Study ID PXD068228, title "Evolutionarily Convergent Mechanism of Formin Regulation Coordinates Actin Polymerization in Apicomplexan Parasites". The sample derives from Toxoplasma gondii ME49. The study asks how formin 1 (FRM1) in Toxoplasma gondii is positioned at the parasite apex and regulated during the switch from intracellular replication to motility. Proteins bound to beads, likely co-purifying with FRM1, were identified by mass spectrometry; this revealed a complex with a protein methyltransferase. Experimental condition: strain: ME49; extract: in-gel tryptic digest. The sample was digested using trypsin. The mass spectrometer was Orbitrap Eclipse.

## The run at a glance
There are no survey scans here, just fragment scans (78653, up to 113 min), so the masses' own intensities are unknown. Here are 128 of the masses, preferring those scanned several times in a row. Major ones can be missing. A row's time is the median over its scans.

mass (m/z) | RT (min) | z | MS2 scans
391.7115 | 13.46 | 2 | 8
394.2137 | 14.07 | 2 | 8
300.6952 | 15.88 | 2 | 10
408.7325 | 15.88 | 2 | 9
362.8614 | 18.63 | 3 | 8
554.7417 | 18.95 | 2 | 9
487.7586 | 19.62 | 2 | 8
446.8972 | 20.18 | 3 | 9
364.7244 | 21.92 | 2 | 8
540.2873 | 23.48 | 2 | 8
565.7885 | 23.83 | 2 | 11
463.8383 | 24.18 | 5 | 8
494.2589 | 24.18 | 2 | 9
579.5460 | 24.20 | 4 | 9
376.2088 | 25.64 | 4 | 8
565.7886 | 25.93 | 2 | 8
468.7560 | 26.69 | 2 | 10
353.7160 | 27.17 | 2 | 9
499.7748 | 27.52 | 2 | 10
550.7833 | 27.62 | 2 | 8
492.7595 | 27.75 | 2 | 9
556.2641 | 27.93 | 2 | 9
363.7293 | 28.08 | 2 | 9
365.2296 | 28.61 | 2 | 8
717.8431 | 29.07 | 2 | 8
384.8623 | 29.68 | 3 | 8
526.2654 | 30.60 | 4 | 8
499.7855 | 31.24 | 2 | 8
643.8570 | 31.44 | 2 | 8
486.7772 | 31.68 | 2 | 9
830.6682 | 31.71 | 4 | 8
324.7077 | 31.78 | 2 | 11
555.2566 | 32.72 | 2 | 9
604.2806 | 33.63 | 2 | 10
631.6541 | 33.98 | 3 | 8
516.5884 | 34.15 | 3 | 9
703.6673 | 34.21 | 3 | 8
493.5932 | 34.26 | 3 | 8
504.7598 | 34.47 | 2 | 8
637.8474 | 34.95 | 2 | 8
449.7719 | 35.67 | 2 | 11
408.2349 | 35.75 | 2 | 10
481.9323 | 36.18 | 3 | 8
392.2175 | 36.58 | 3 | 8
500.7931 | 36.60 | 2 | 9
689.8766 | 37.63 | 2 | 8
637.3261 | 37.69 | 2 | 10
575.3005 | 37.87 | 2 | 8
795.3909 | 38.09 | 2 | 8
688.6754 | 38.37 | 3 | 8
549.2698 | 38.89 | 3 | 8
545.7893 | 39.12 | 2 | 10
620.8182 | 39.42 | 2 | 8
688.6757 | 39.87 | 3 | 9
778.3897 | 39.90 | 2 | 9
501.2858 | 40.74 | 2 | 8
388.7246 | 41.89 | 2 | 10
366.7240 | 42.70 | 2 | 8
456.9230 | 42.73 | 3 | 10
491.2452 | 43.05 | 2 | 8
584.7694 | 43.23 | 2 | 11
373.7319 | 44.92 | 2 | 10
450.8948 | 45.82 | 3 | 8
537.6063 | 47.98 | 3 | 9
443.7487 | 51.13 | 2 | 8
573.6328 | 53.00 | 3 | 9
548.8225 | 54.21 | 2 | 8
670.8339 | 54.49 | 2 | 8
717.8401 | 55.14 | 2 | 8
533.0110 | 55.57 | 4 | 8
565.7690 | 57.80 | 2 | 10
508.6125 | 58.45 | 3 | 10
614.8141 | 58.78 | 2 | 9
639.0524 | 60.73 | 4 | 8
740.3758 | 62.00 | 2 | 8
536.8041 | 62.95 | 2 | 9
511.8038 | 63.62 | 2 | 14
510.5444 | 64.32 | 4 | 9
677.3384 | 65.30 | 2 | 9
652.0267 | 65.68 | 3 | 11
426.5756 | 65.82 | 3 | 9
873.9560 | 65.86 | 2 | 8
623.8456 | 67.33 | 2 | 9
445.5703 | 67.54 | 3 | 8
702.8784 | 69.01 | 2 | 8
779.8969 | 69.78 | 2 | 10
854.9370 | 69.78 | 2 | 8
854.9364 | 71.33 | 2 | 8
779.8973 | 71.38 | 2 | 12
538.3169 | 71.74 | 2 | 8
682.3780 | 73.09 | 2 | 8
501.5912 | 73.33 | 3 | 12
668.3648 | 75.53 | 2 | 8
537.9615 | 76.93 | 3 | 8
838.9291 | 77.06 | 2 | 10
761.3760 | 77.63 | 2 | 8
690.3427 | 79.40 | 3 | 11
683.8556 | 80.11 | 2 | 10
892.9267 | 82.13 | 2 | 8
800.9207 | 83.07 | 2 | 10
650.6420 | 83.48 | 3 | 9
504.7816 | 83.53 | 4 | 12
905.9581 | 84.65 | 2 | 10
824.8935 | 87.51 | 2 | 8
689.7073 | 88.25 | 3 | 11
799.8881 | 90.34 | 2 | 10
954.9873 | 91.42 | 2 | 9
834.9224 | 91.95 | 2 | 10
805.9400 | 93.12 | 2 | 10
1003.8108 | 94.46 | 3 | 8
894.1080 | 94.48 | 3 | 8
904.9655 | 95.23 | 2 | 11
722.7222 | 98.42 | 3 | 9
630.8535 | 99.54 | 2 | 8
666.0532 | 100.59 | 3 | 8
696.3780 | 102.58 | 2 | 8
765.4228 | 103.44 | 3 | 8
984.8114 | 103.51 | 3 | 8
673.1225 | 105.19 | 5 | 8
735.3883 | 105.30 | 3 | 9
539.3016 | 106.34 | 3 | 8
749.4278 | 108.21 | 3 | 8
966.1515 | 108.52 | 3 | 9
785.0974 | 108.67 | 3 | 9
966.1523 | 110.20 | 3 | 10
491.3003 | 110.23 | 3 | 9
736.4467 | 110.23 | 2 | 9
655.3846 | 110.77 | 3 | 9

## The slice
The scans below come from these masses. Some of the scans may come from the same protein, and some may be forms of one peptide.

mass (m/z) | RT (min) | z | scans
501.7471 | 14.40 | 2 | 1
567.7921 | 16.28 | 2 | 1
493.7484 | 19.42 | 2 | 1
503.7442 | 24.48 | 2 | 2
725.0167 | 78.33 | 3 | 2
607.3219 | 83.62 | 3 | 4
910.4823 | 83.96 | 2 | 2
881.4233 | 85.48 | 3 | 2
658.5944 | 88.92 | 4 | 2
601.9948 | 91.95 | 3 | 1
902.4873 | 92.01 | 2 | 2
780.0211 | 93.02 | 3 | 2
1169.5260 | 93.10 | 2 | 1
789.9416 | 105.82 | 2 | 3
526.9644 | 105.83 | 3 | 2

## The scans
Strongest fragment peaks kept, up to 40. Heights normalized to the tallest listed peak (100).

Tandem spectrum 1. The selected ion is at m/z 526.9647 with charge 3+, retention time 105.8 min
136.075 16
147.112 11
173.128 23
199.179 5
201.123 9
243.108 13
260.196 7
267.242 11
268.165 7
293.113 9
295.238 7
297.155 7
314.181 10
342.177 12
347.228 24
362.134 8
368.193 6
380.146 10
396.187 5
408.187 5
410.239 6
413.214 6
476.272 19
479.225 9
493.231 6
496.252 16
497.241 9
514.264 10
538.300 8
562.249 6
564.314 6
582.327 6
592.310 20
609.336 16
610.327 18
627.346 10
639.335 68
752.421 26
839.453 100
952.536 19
Matched peaks:
y1: 147.112
y2: 260.196
y3: 347.228
y4: 476.272
y5: 639.335
y6: 752.421
y7: 839.453
y8: 952.536
b3: 243.108
b4: 342.177
b5: 413.214
b6: 514.264
b7: 627.346
b5-NH3: 396.187
b6-H2O: 496.252
b6-NH3: 497.241
b7-H2O: 609.336
b7-NH3: 610.327
a4: 314.181
int(IS-CO): 173.128
int(IS): 201.123
int(YE): 293.113
int(YES-H2O): 362.134
int(YES): 380.146
int(SLYE): 493.231
imm(Y): 136.075
First choice: AGNVATLISLYESLK
Posterior probability: 99%
Source protein: Anonymous antigen-1, putative (TGME49_312630, S8ERI9)

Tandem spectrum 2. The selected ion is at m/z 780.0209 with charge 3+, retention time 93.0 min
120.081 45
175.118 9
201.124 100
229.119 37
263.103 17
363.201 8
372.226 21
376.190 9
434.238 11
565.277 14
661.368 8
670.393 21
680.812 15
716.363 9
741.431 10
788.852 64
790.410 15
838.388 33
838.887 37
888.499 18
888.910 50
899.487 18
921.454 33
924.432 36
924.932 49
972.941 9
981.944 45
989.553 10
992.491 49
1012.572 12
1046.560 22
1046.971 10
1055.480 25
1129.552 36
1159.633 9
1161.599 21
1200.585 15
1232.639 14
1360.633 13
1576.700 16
Matched peaks:
y1: 175.118
y3: 363.201
y4: 434.238
y6: 661.368
y7: 790.410
y8: 921.454
y9: 992.491
y10: 1129.552
y10²⁺: 565.277
y11: 1200.585
y12: 1360.633
y12²⁺: 680.812
y14: 1576.700
y14²⁺: 788.852
y15²⁺: 838.388
y16²⁺: 888.910
y17²⁺: 924.432
y18²⁺: 981.944
y19²⁺: 1055.480
b2: 229.119
b3: 376.190
y18-H2O²⁺: 972.941
y19-NH3²⁺: 1046.971
a2: 201.124
int(FD): 263.103
imm(F): 120.081
y15²⁺ iso1: 838.887
y17²⁺ iso1: 924.932
First choice: DLFDATVSEC[Carbamidomethyl]AHAMEQVASTR
Posterior probability: 99%
Source protein: Anonymous antigen-1, putative (TGME49_312630, S8ERI9)

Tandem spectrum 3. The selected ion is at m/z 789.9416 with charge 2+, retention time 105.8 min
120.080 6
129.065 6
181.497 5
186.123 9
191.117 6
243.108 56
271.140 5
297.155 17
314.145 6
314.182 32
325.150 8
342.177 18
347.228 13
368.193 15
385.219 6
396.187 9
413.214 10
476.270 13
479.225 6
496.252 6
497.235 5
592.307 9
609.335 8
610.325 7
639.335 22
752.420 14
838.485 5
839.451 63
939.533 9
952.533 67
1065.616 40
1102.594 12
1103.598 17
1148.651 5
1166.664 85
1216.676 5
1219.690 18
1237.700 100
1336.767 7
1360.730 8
Same neutral mass as scan 1, at another charge and at about the same time. The peaks in common include scan 1's b4, b5, y3, y4, y5, y6, y7 and y8.
Matched peaks:
y3: 347.228
y4: 476.270
y5: 639.335
y6: 752.420
y7: 839.451
y8: 952.533
y9: 1065.616
y10: 1166.664
y11: 1237.700
y12: 1336.767
b2: 129.065
b3: 243.108
b4: 342.177
b5: 413.214
b11: 1103.598
y10-H2O: 1148.651
y11-H2O: 1219.690
b4-NH3: 325.150
b5-NH3: 396.187
b6-H2O: 496.252
b6-NH3: 497.235
b7-H2O: 609.335
a4: 314.182
a5: 385.219
int(GNV): 271.140
First choice: AGNVATLISLYESLK
Posterior probability: 99%
Source protein: Anonymous antigen-1, putative (TGME49_312630, S8ERI9)

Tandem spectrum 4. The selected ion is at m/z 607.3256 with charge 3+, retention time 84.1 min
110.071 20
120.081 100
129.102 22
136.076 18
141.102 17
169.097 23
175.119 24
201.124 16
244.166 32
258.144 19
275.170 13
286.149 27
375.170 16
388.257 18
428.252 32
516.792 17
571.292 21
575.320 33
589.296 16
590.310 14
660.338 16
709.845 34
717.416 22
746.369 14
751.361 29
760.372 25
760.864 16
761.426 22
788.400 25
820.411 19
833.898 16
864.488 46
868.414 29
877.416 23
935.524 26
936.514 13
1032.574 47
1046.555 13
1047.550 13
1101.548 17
Matched peaks:
y2: 275.170
y3: 388.257
y6: 717.416
y7: 864.488
y8: 935.524
y9: 1032.574
y9²⁺: 516.792
b3: 375.170
b5: 589.296
b6: 660.338
b7: 788.400
y1-H2O: 129.102
y2-NH3: 258.144
b5-H2O: 571.292
b8-NH3: 868.414
int(PA-CO): 141.102
int(PA): 169.097
int(SL): 201.124
imm(F): 120.081
First choice: VQM[Oxidation]LTAQPAFESLLQK
Posterior probability: 99%
Source protein: Anonymous antigen-1, putative (TGME49_312630, S8ERI9)

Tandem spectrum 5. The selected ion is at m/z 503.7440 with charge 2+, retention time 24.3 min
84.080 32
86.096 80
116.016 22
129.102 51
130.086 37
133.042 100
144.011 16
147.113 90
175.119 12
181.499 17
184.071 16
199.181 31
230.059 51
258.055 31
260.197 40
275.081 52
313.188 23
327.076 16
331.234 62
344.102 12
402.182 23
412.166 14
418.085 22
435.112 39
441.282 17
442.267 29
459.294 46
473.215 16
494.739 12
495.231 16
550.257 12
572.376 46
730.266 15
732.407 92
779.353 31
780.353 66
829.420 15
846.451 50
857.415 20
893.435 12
Matched peaks:
y1: 147.113
y2: 260.197
y3: 331.234
y4: 459.294
y5: 572.376
y6: 732.407
y7: 846.451
b2: 275.081
b3: 435.112
y1-H2O: 129.102
y1-NH3: 130.086
y4-H2O: 441.282
y4-NH3: 442.267
y7-NH3: 829.420
b2-NH3: 258.055
b3-NH3: 418.085
b6-NH3: 730.266
a1: 133.042
p-H2O²⁺: 494.739
p-NH3²⁺: 495.231
int(LQA): 313.188
int(C[Carbamidomethyl]LQ): 402.182
int(C[Carbamidomethyl]LQA): 473.215
imm(K-NH3): 84.080
imm(L/I): 86.096
First choice: C[Carbamidomethyl]NC[Carbamidomethyl]LQALK
Posterior probability: 99%
Source protein: Anonymous antigen-1, putative (TGME49_312630, S8ERI9)

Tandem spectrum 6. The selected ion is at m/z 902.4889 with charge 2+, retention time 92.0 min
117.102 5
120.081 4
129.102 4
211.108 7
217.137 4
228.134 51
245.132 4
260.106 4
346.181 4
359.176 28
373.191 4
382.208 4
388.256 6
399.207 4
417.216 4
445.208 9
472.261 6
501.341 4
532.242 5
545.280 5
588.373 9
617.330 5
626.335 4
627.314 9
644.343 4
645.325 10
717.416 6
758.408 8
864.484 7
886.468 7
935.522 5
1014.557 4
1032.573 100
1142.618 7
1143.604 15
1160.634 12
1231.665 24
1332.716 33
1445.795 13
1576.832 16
Against scan 4, the neutral mass is about 15.99 Da lighter. Shared peaks include scan 4's y3, y6, y7, y8 and y9. Shifted by that mass: scan 4's b3 to 359.176, b6 to 644.343.
Matched peaks:
y3: 388.256
y4: 501.341
y5: 588.373
y6: 717.416
y7: 864.484
y8: 935.522
y9: 1032.573
y10: 1160.634
y11: 1231.665
y12: 1332.716
y13: 1445.795
y14: 1576.832
b2: 228.134
b3: 359.176
b4: 472.261
b6: 644.343
y1-H2O: 129.102
y9-H2O: 1014.557
y10-H2O: 1142.618
y10-NH3: 1143.604
b2-NH3: 211.108
b6-H2O: 626.335
b6-NH3: 627.314
int(ML-CO): 217.137
int(ML): 245.132
int(QM): 260.106
int(MLT): 346.181
int(QML): 373.191
int(MLTA): 417.216
int(PAFE): 445.208
int(PAFES): 532.242
int(PAFESL): 645.325
imm(F): 120.081
First choice: VQMLTAQPAFESLLQK
Posterior probability: 99%
Source protein: Anonymous antigen-1, putative (TGME49_312630, S8ERI9)

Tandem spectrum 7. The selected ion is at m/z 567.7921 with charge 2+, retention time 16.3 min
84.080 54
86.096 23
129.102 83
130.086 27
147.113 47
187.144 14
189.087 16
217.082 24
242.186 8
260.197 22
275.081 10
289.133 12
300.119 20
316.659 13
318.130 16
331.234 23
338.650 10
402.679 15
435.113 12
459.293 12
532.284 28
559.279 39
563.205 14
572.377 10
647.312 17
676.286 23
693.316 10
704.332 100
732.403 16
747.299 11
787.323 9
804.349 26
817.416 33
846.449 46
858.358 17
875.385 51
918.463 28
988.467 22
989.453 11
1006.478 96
Relative to scan 5, this peptide measures about 128.10 Da heavier. The peaks in common include scan 5's y1, y2, y3, y4, y5, y6 and y7. Shifted by that mass: that scan's b3 to 563.205 (b4 here).
Matched peaks:
y1: 147.113
y2: 260.197
y3: 331.234
y4: 459.293
y5: 572.377
y6: 732.403
y7: 846.449
y8: 1006.478
b2: 289.133
b4: 563.205
b5: 676.286
b5²⁺: 338.650
b6: 804.349
b6²⁺: 402.679
b7: 875.385
b8: 988.467
y1-H2O: 129.102
y1-NH3: 130.086
y2-H2O: 242.186
y8-NH3: 989.453
b6-NH3: 787.323
b7-NH3: 858.358
p-NH3²⁺: 559.279
int(C[Carbamidomethyl]N): 275.081
int(C[Carbamidomethyl]NC[Carbamidomethyl]): 435.113
imm(K-NH3): 84.080
imm(L/I): 86.096
First choice: KC[Carbamidomethyl]NC[Carbamidomethyl]LQALK
Posterior probability: 99%
Source protein: Anonymous antigen-1, putative (TGME49_312630, S8ERI9)

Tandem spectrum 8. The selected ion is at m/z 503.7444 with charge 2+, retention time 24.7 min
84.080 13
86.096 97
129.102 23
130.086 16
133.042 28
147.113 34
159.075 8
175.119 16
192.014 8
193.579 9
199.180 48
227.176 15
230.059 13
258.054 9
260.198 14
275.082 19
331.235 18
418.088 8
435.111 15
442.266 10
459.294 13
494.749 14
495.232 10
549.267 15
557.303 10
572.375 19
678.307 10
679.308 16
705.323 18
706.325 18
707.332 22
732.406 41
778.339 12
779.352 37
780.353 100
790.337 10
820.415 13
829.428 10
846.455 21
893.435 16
The same precursor as scan 5 and at about the same time. The peaks in common include that scan's b3, y1, y2, y3, y4, y5, y6 and y7.
Matched peaks:
y1: 147.113
y2: 260.198
y3: 331.235
y4: 459.294
y5: 572.375
y6: 732.406
y7: 846.455
b2: 275.082
b3: 435.111
y1-H2O: 129.102
y1-NH3: 130.086
y4-NH3: 442.266
y7-NH3: 829.428
b2-NH3: 258.054
b3-NH3: 418.088
a1: 133.042
p-NH3²⁺: 495.232
imm(K-NH3): 84.080
imm(L/I): 86.096
First choice: C[Carbamidomethyl]NC[Carbamidomethyl]LQALK
Posterior probability: 99%
Source protein: Anonymous antigen-1, putative (TGME49_312630, S8ERI9)

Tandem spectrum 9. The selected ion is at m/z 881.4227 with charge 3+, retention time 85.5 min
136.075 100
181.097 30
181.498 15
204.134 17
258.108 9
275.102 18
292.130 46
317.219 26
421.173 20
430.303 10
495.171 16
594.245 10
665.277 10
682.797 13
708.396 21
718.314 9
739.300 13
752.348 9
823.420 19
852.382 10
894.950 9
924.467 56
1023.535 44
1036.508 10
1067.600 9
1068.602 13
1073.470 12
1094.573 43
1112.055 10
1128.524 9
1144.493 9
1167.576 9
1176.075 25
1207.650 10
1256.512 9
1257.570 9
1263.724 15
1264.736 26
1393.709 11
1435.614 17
Matched peaks:
y2: 204.134
y3: 317.219
y4: 430.303
y6: 708.396
y7: 823.420
y8: 924.467
y9: 1023.535
y10: 1094.573
y11: 1207.650
y13: 1393.709
y21²⁺: 1176.075
b2: 292.130
b3: 421.173
b11²⁺: 682.797
b12: 1435.614
b12²⁺: 718.314
y21-NH3²⁺: 1167.576
b2-NH3: 275.102
int(QE): 258.108
int(TDYD): 495.171
imm(Y): 136.075
First choice: YQEYISAHEQDALAVTDYDILGK
Posterior probability: 99%
Source protein: Anonymous antigen-1, putative (TGME49_312630, S8ERI9)

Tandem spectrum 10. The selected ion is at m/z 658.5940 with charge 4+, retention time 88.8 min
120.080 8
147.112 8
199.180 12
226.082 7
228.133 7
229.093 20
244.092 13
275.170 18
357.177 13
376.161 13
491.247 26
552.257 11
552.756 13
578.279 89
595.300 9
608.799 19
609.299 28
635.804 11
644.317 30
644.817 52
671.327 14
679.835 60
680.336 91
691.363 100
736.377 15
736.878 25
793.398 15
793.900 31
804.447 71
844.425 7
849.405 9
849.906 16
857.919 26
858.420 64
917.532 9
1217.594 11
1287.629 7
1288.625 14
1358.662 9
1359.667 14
Matched peaks:
y1: 147.112
y3: 275.170
y5: 491.247
y6: 578.279
y7: 691.363
y8: 804.447
y9: 917.532
b2: 229.093
b3: 376.161
b9²⁺: 552.257
b10²⁺: 608.799
b11: 1287.629
b11²⁺: 644.317
b12: 1358.662
b12²⁺: 679.835
b13²⁺: 736.377
b14²⁺: 793.398
b15²⁺: 857.919
b11-NH3²⁺: 635.804
b12-NH3²⁺: 671.327
b15-NH3²⁺: 849.405
int(EN-H2O): 226.082
int(NL): 228.133
int(EN): 244.092
int(ENL): 357.177
imm(F): 120.080
b9²⁺ iso1: 552.756
b10²⁺ iso1: 609.299
b12²⁺ iso1: 680.336
b13²⁺ iso1: 736.878
b15-NH3²⁺ iso1: 849.906
b12 iso1: 1359.667
First choice: NNFPHLHENLAALNELLISSEGAK
Posterior probability: 99%
Source protein: Anonymous antigen-1, putative (TGME49_312630, S8ERI9)

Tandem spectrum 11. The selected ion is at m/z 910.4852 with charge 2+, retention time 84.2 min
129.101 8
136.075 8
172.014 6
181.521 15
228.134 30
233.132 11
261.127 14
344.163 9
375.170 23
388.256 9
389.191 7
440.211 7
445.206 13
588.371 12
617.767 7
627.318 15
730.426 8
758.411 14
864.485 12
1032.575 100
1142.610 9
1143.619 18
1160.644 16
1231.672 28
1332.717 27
Same neutral mass as scan 4, in a different charge state and at about the same time. The peaks in common include scan 4's b3, y3, y7 and y9.
Matched peaks:
y3: 388.256
y5: 588.371
y7: 864.485
y9: 1032.575
y10: 1160.644
y11: 1231.672
y12: 1332.717
b2: 228.134
b3: 375.170
y1-H2O: 129.101
int(M[Oxidation]L-CO): 233.132
int(M[Oxidation]L): 261.127
int(PAFE): 445.206
First choice: VQM[Oxidation]LTAQPAFESLLQK
Posterior probability: 99%
Source protein: Anonymous antigen-1, putative (TGME49_312630, S8ERI9)

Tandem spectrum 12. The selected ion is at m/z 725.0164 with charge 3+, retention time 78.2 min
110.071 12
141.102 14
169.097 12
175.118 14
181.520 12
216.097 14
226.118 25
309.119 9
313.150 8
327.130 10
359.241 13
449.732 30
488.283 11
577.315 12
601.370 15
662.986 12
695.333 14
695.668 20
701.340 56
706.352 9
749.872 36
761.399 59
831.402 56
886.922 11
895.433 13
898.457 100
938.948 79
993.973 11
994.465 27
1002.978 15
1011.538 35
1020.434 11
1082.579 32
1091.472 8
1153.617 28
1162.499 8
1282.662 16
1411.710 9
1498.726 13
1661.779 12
Matched peaks:
y1: 175.118
y3: 359.241
y4: 488.283
y5: 601.370
y6: 761.399
y7: 898.457
y7²⁺: 449.732
y8: 1011.538
y9: 1082.579
y10: 1153.617
y10²⁺: 577.315
y11: 1282.662
y12: 1411.710
y12²⁺: 706.352
y13: 1498.726
y13²⁺: 749.872
y14: 1661.779
y14²⁺: 831.402
y15²⁺: 895.433
y16²⁺: 938.948
y17²⁺: 1002.978
y18³⁺: 701.340
b2: 169.097
b9: 1020.434
b10: 1091.472
b11: 1162.499
y15-NH3²⁺: 886.922
y17-H2O²⁺: 993.973
y17-NH3²⁺: 994.465
a2: 141.102
int(QS): 216.097
int(PQ): 226.118
int(PQS): 313.150
imm(H): 110.071
First choice: APQSQYSEEAAIHC[Carbamidomethyl]LEALR
Posterior probability: 99%
Source protein: Anonymous antigen-1, putative (TGME49_312630, S8ERI9)

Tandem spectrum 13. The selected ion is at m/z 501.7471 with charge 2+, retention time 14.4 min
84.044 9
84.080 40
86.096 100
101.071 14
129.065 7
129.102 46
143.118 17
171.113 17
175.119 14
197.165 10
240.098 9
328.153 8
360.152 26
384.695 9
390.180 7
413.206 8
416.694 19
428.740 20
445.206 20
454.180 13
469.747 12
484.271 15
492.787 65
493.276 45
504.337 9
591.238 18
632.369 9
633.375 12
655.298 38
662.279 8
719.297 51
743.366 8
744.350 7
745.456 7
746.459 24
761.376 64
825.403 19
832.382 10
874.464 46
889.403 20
Matched peaks:
y3: 454.180
y4: 591.238
y5: 662.279
y6: 719.297
y6²⁺: 360.152
y7: 832.382
y7²⁺: 416.694
y8: 889.403
y8²⁺: 445.206
b2: 171.113
y1-H2O: 129.102
y3-CH4SO: 390.180
y6-CH4SO: 655.298
y6-CH4SO²⁺: 328.153
y7-CH4SO²⁺: 384.695
y8-CH4SO: 825.403
y8-CH4SO²⁺: 413.206
a2: 143.118
p-CH4SO²⁺: 469.747
imm(K-NH3): 84.080
imm(L/I): 86.096
First choice: LGIGAHM[Oxidation]C[Carbamidomethyl]K
Posterior probability: 99%
Source protein: Anonymous antigen-1, putative (TGME49_312630, S8ERI9)

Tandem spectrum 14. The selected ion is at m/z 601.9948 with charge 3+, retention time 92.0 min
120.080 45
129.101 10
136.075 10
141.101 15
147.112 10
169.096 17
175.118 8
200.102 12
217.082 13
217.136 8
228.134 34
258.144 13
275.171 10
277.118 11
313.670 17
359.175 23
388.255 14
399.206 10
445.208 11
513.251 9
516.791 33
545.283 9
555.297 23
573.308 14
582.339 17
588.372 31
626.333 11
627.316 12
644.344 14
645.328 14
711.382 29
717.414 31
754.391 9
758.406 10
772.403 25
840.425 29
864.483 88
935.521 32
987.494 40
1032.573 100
Same neutral mass as scan 6, at another charge and at about the same time. The peaks in common include that scan's b3, b6, y3, y5, y6, y7, y8 and y9.
Matched peaks:
y1: 147.112
y2: 275.171
y3: 388.255
y5: 588.372
y6: 717.414
y7: 864.483
y8: 935.521
y9: 1032.573
y9²⁺: 516.791
b2: 228.134
b3: 359.175
b5: 573.308
b6: 644.344
b7: 772.403
y1-H2O: 129.101
y2-NH3: 258.144
b5-H2O: 555.297
b6-H2O: 626.333
b6-NH3: 627.316
b7-H2O: 754.391
int(PA-CO): 141.101
int(PA): 169.096
int(AQ): 200.102
int(ES): 217.082
int(FE): 277.118
int(PAFE): 445.208
int(PAFESL): 645.328
imm(F): 120.080
First choice: VQMLTAQPAFESLLQK
Posterior probability: 99%
Source protein: Anonymous antigen-1, putative (TGME49_312630, S8ERI9)

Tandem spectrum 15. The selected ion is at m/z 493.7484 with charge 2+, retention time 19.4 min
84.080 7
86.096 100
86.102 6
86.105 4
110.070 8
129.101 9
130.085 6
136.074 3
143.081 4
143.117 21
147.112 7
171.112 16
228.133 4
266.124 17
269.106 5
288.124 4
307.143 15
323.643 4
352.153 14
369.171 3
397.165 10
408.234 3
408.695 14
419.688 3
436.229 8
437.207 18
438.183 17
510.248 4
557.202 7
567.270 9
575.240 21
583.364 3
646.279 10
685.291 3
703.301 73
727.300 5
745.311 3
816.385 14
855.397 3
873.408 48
Against scan 13, the neutral mass is about 16.00 Da lighter. The peaks in common include that scan's b2. Moved by the same mass, divided by the ion's charge: scan 13's y3 to 438.183, y4 to 575.240, y5 to 646.279, y6 to 703.301, y6²⁺ to 352.153.
Matched peaks:
y1: 147.112
y2: 307.143
y3: 438.183
y4: 575.240
y4²⁺: 288.124
y5: 646.279
y5²⁺: 323.643
y6: 703.301
y6²⁺: 352.153
y7: 816.385
y7²⁺: 408.695
y8: 873.408
y8²⁺: 437.207
b2: 171.112
y1-H2O: 129.101
y1-NH3: 130.085
a2: 143.117
int(GIG): 228.133
int(GAH): 266.124
int(HM): 269.106
int(GAHM): 397.165
imm(K-NH3): 84.080
imm(L/I): 86.096
imm(H): 110.070
First choice: LGIGAHMC[Carbamidomethyl]K
Posterior probability: 99%
Source protein: Anonymous antigen-1, putative (TGME49_312630, S8ERI9)

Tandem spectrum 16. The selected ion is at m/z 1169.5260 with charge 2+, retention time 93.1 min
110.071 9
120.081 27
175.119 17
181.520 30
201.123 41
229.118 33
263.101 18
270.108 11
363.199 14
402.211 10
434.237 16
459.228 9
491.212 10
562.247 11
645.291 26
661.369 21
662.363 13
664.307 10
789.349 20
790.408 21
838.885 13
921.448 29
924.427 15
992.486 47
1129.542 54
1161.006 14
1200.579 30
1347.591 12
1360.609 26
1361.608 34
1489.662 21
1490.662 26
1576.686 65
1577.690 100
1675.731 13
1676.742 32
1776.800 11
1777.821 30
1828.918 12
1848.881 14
The same neutral mass as scan 2, in a different charge state and at about the same time. Shared peaks include scan 2's y7, y8, y9, y10, y11, y12, y14 and y17²⁺.
Matched peaks:
y1: 175.119
y3: 363.199
y4: 434.237
y6: 661.369
y7: 790.408
y8: 921.448
y9: 992.486
y10: 1129.542
y11: 1200.579
y12: 1360.609
y13: 1489.662
y14: 1576.686
y16: 1776.800
y17²⁺: 924.427
b2: 229.118
b4: 491.212
b5: 562.247
b6-H2O: 645.291
a2: 201.123
p-NH3²⁺: 1161.006
int(FD): 263.101
imm(H): 110.071
imm(F): 120.081
y12 iso1: 1361.608
y13 iso1: 1490.662
y14 iso1: 1577.690
First choice: DLFDATVSEC[Carbamidomethyl]AHAMEQVASTR
Posterior probability: 99%
Source protein: Anonymous antigen-1, putative (TGME49_312630, S8ERI9)

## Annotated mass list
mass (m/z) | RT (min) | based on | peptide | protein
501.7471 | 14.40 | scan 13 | LGIGAHM[Oxidation]C[Carbamidomethyl]K | Anonymous antigen-1, putative (S8ERI9)
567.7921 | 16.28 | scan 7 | KC[Carbamidomethyl]NC[Carbamidomethyl]LQALK | Anonymous antigen-1, putative (S8ERI9)
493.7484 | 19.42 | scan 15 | LGIGAHMC[Carbamidomethyl]K | Anonymous antigen-1, putative (S8ERI9)
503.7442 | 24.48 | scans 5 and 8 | C[Carbamidomethyl]NC[Carbamidomethyl]LQALK | Anonymous antigen-1, putative (S8ERI9)
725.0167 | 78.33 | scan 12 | APQSQYSEEAAIHC[Carbamidomethyl]LEALR | Anonymous antigen-1, putative (S8ERI9)
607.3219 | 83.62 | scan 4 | VQM[Oxidation]LTAQPAFESLLQK | Anonymous antigen-1, putative (S8ERI9)
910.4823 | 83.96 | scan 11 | VQM[Oxidation]LTAQPAFESLLQK | Anonymous antigen-1, putative (S8ERI9)
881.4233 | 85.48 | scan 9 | YQEYISAHEQDALAVTDYDILGK | Anonymous antigen-1, putative (S8ERI9)
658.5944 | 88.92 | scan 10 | NNFPHLHENLAALNELLISSEGAK | Anonymous antigen-1, putative (S8ERI9)
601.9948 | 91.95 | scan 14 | VQMLTAQPAFESLLQK | Anonymous antigen-1, putative (S8ERI9)
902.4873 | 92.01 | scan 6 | VQMLTAQPAFESLLQK | Anonymous antigen-1, putative (S8ERI9)
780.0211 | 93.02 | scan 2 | DLFDATVSEC[Carbamidomethyl]AHAMEQVASTR | Anonymous antigen-1, putative (S8ERI9)
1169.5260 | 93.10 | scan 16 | DLFDATVSEC[Carbamidomethyl]AHAMEQVASTR | Anonymous antigen-1, putative (S8ERI9)
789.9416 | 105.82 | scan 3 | AGNVATLISLYESLK | Anonymous antigen-1, putative (S8ERI9)
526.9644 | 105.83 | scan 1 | AGNVATLISLYESLK | Anonymous antigen-1, putative (S8ERI9)

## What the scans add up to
- Scans 1, 2, 3, 4, 5, 6, 7, 8, 9, 10, 11, 12, 13, 14, 15 and 16: 9 peptides of Anonymous antigen-1, putative (TGME49_312630, S8ERI9). These scans cover residues 796-804, 851-874, 879-931, 940-973 and 1026-1041 of its 2639 residues.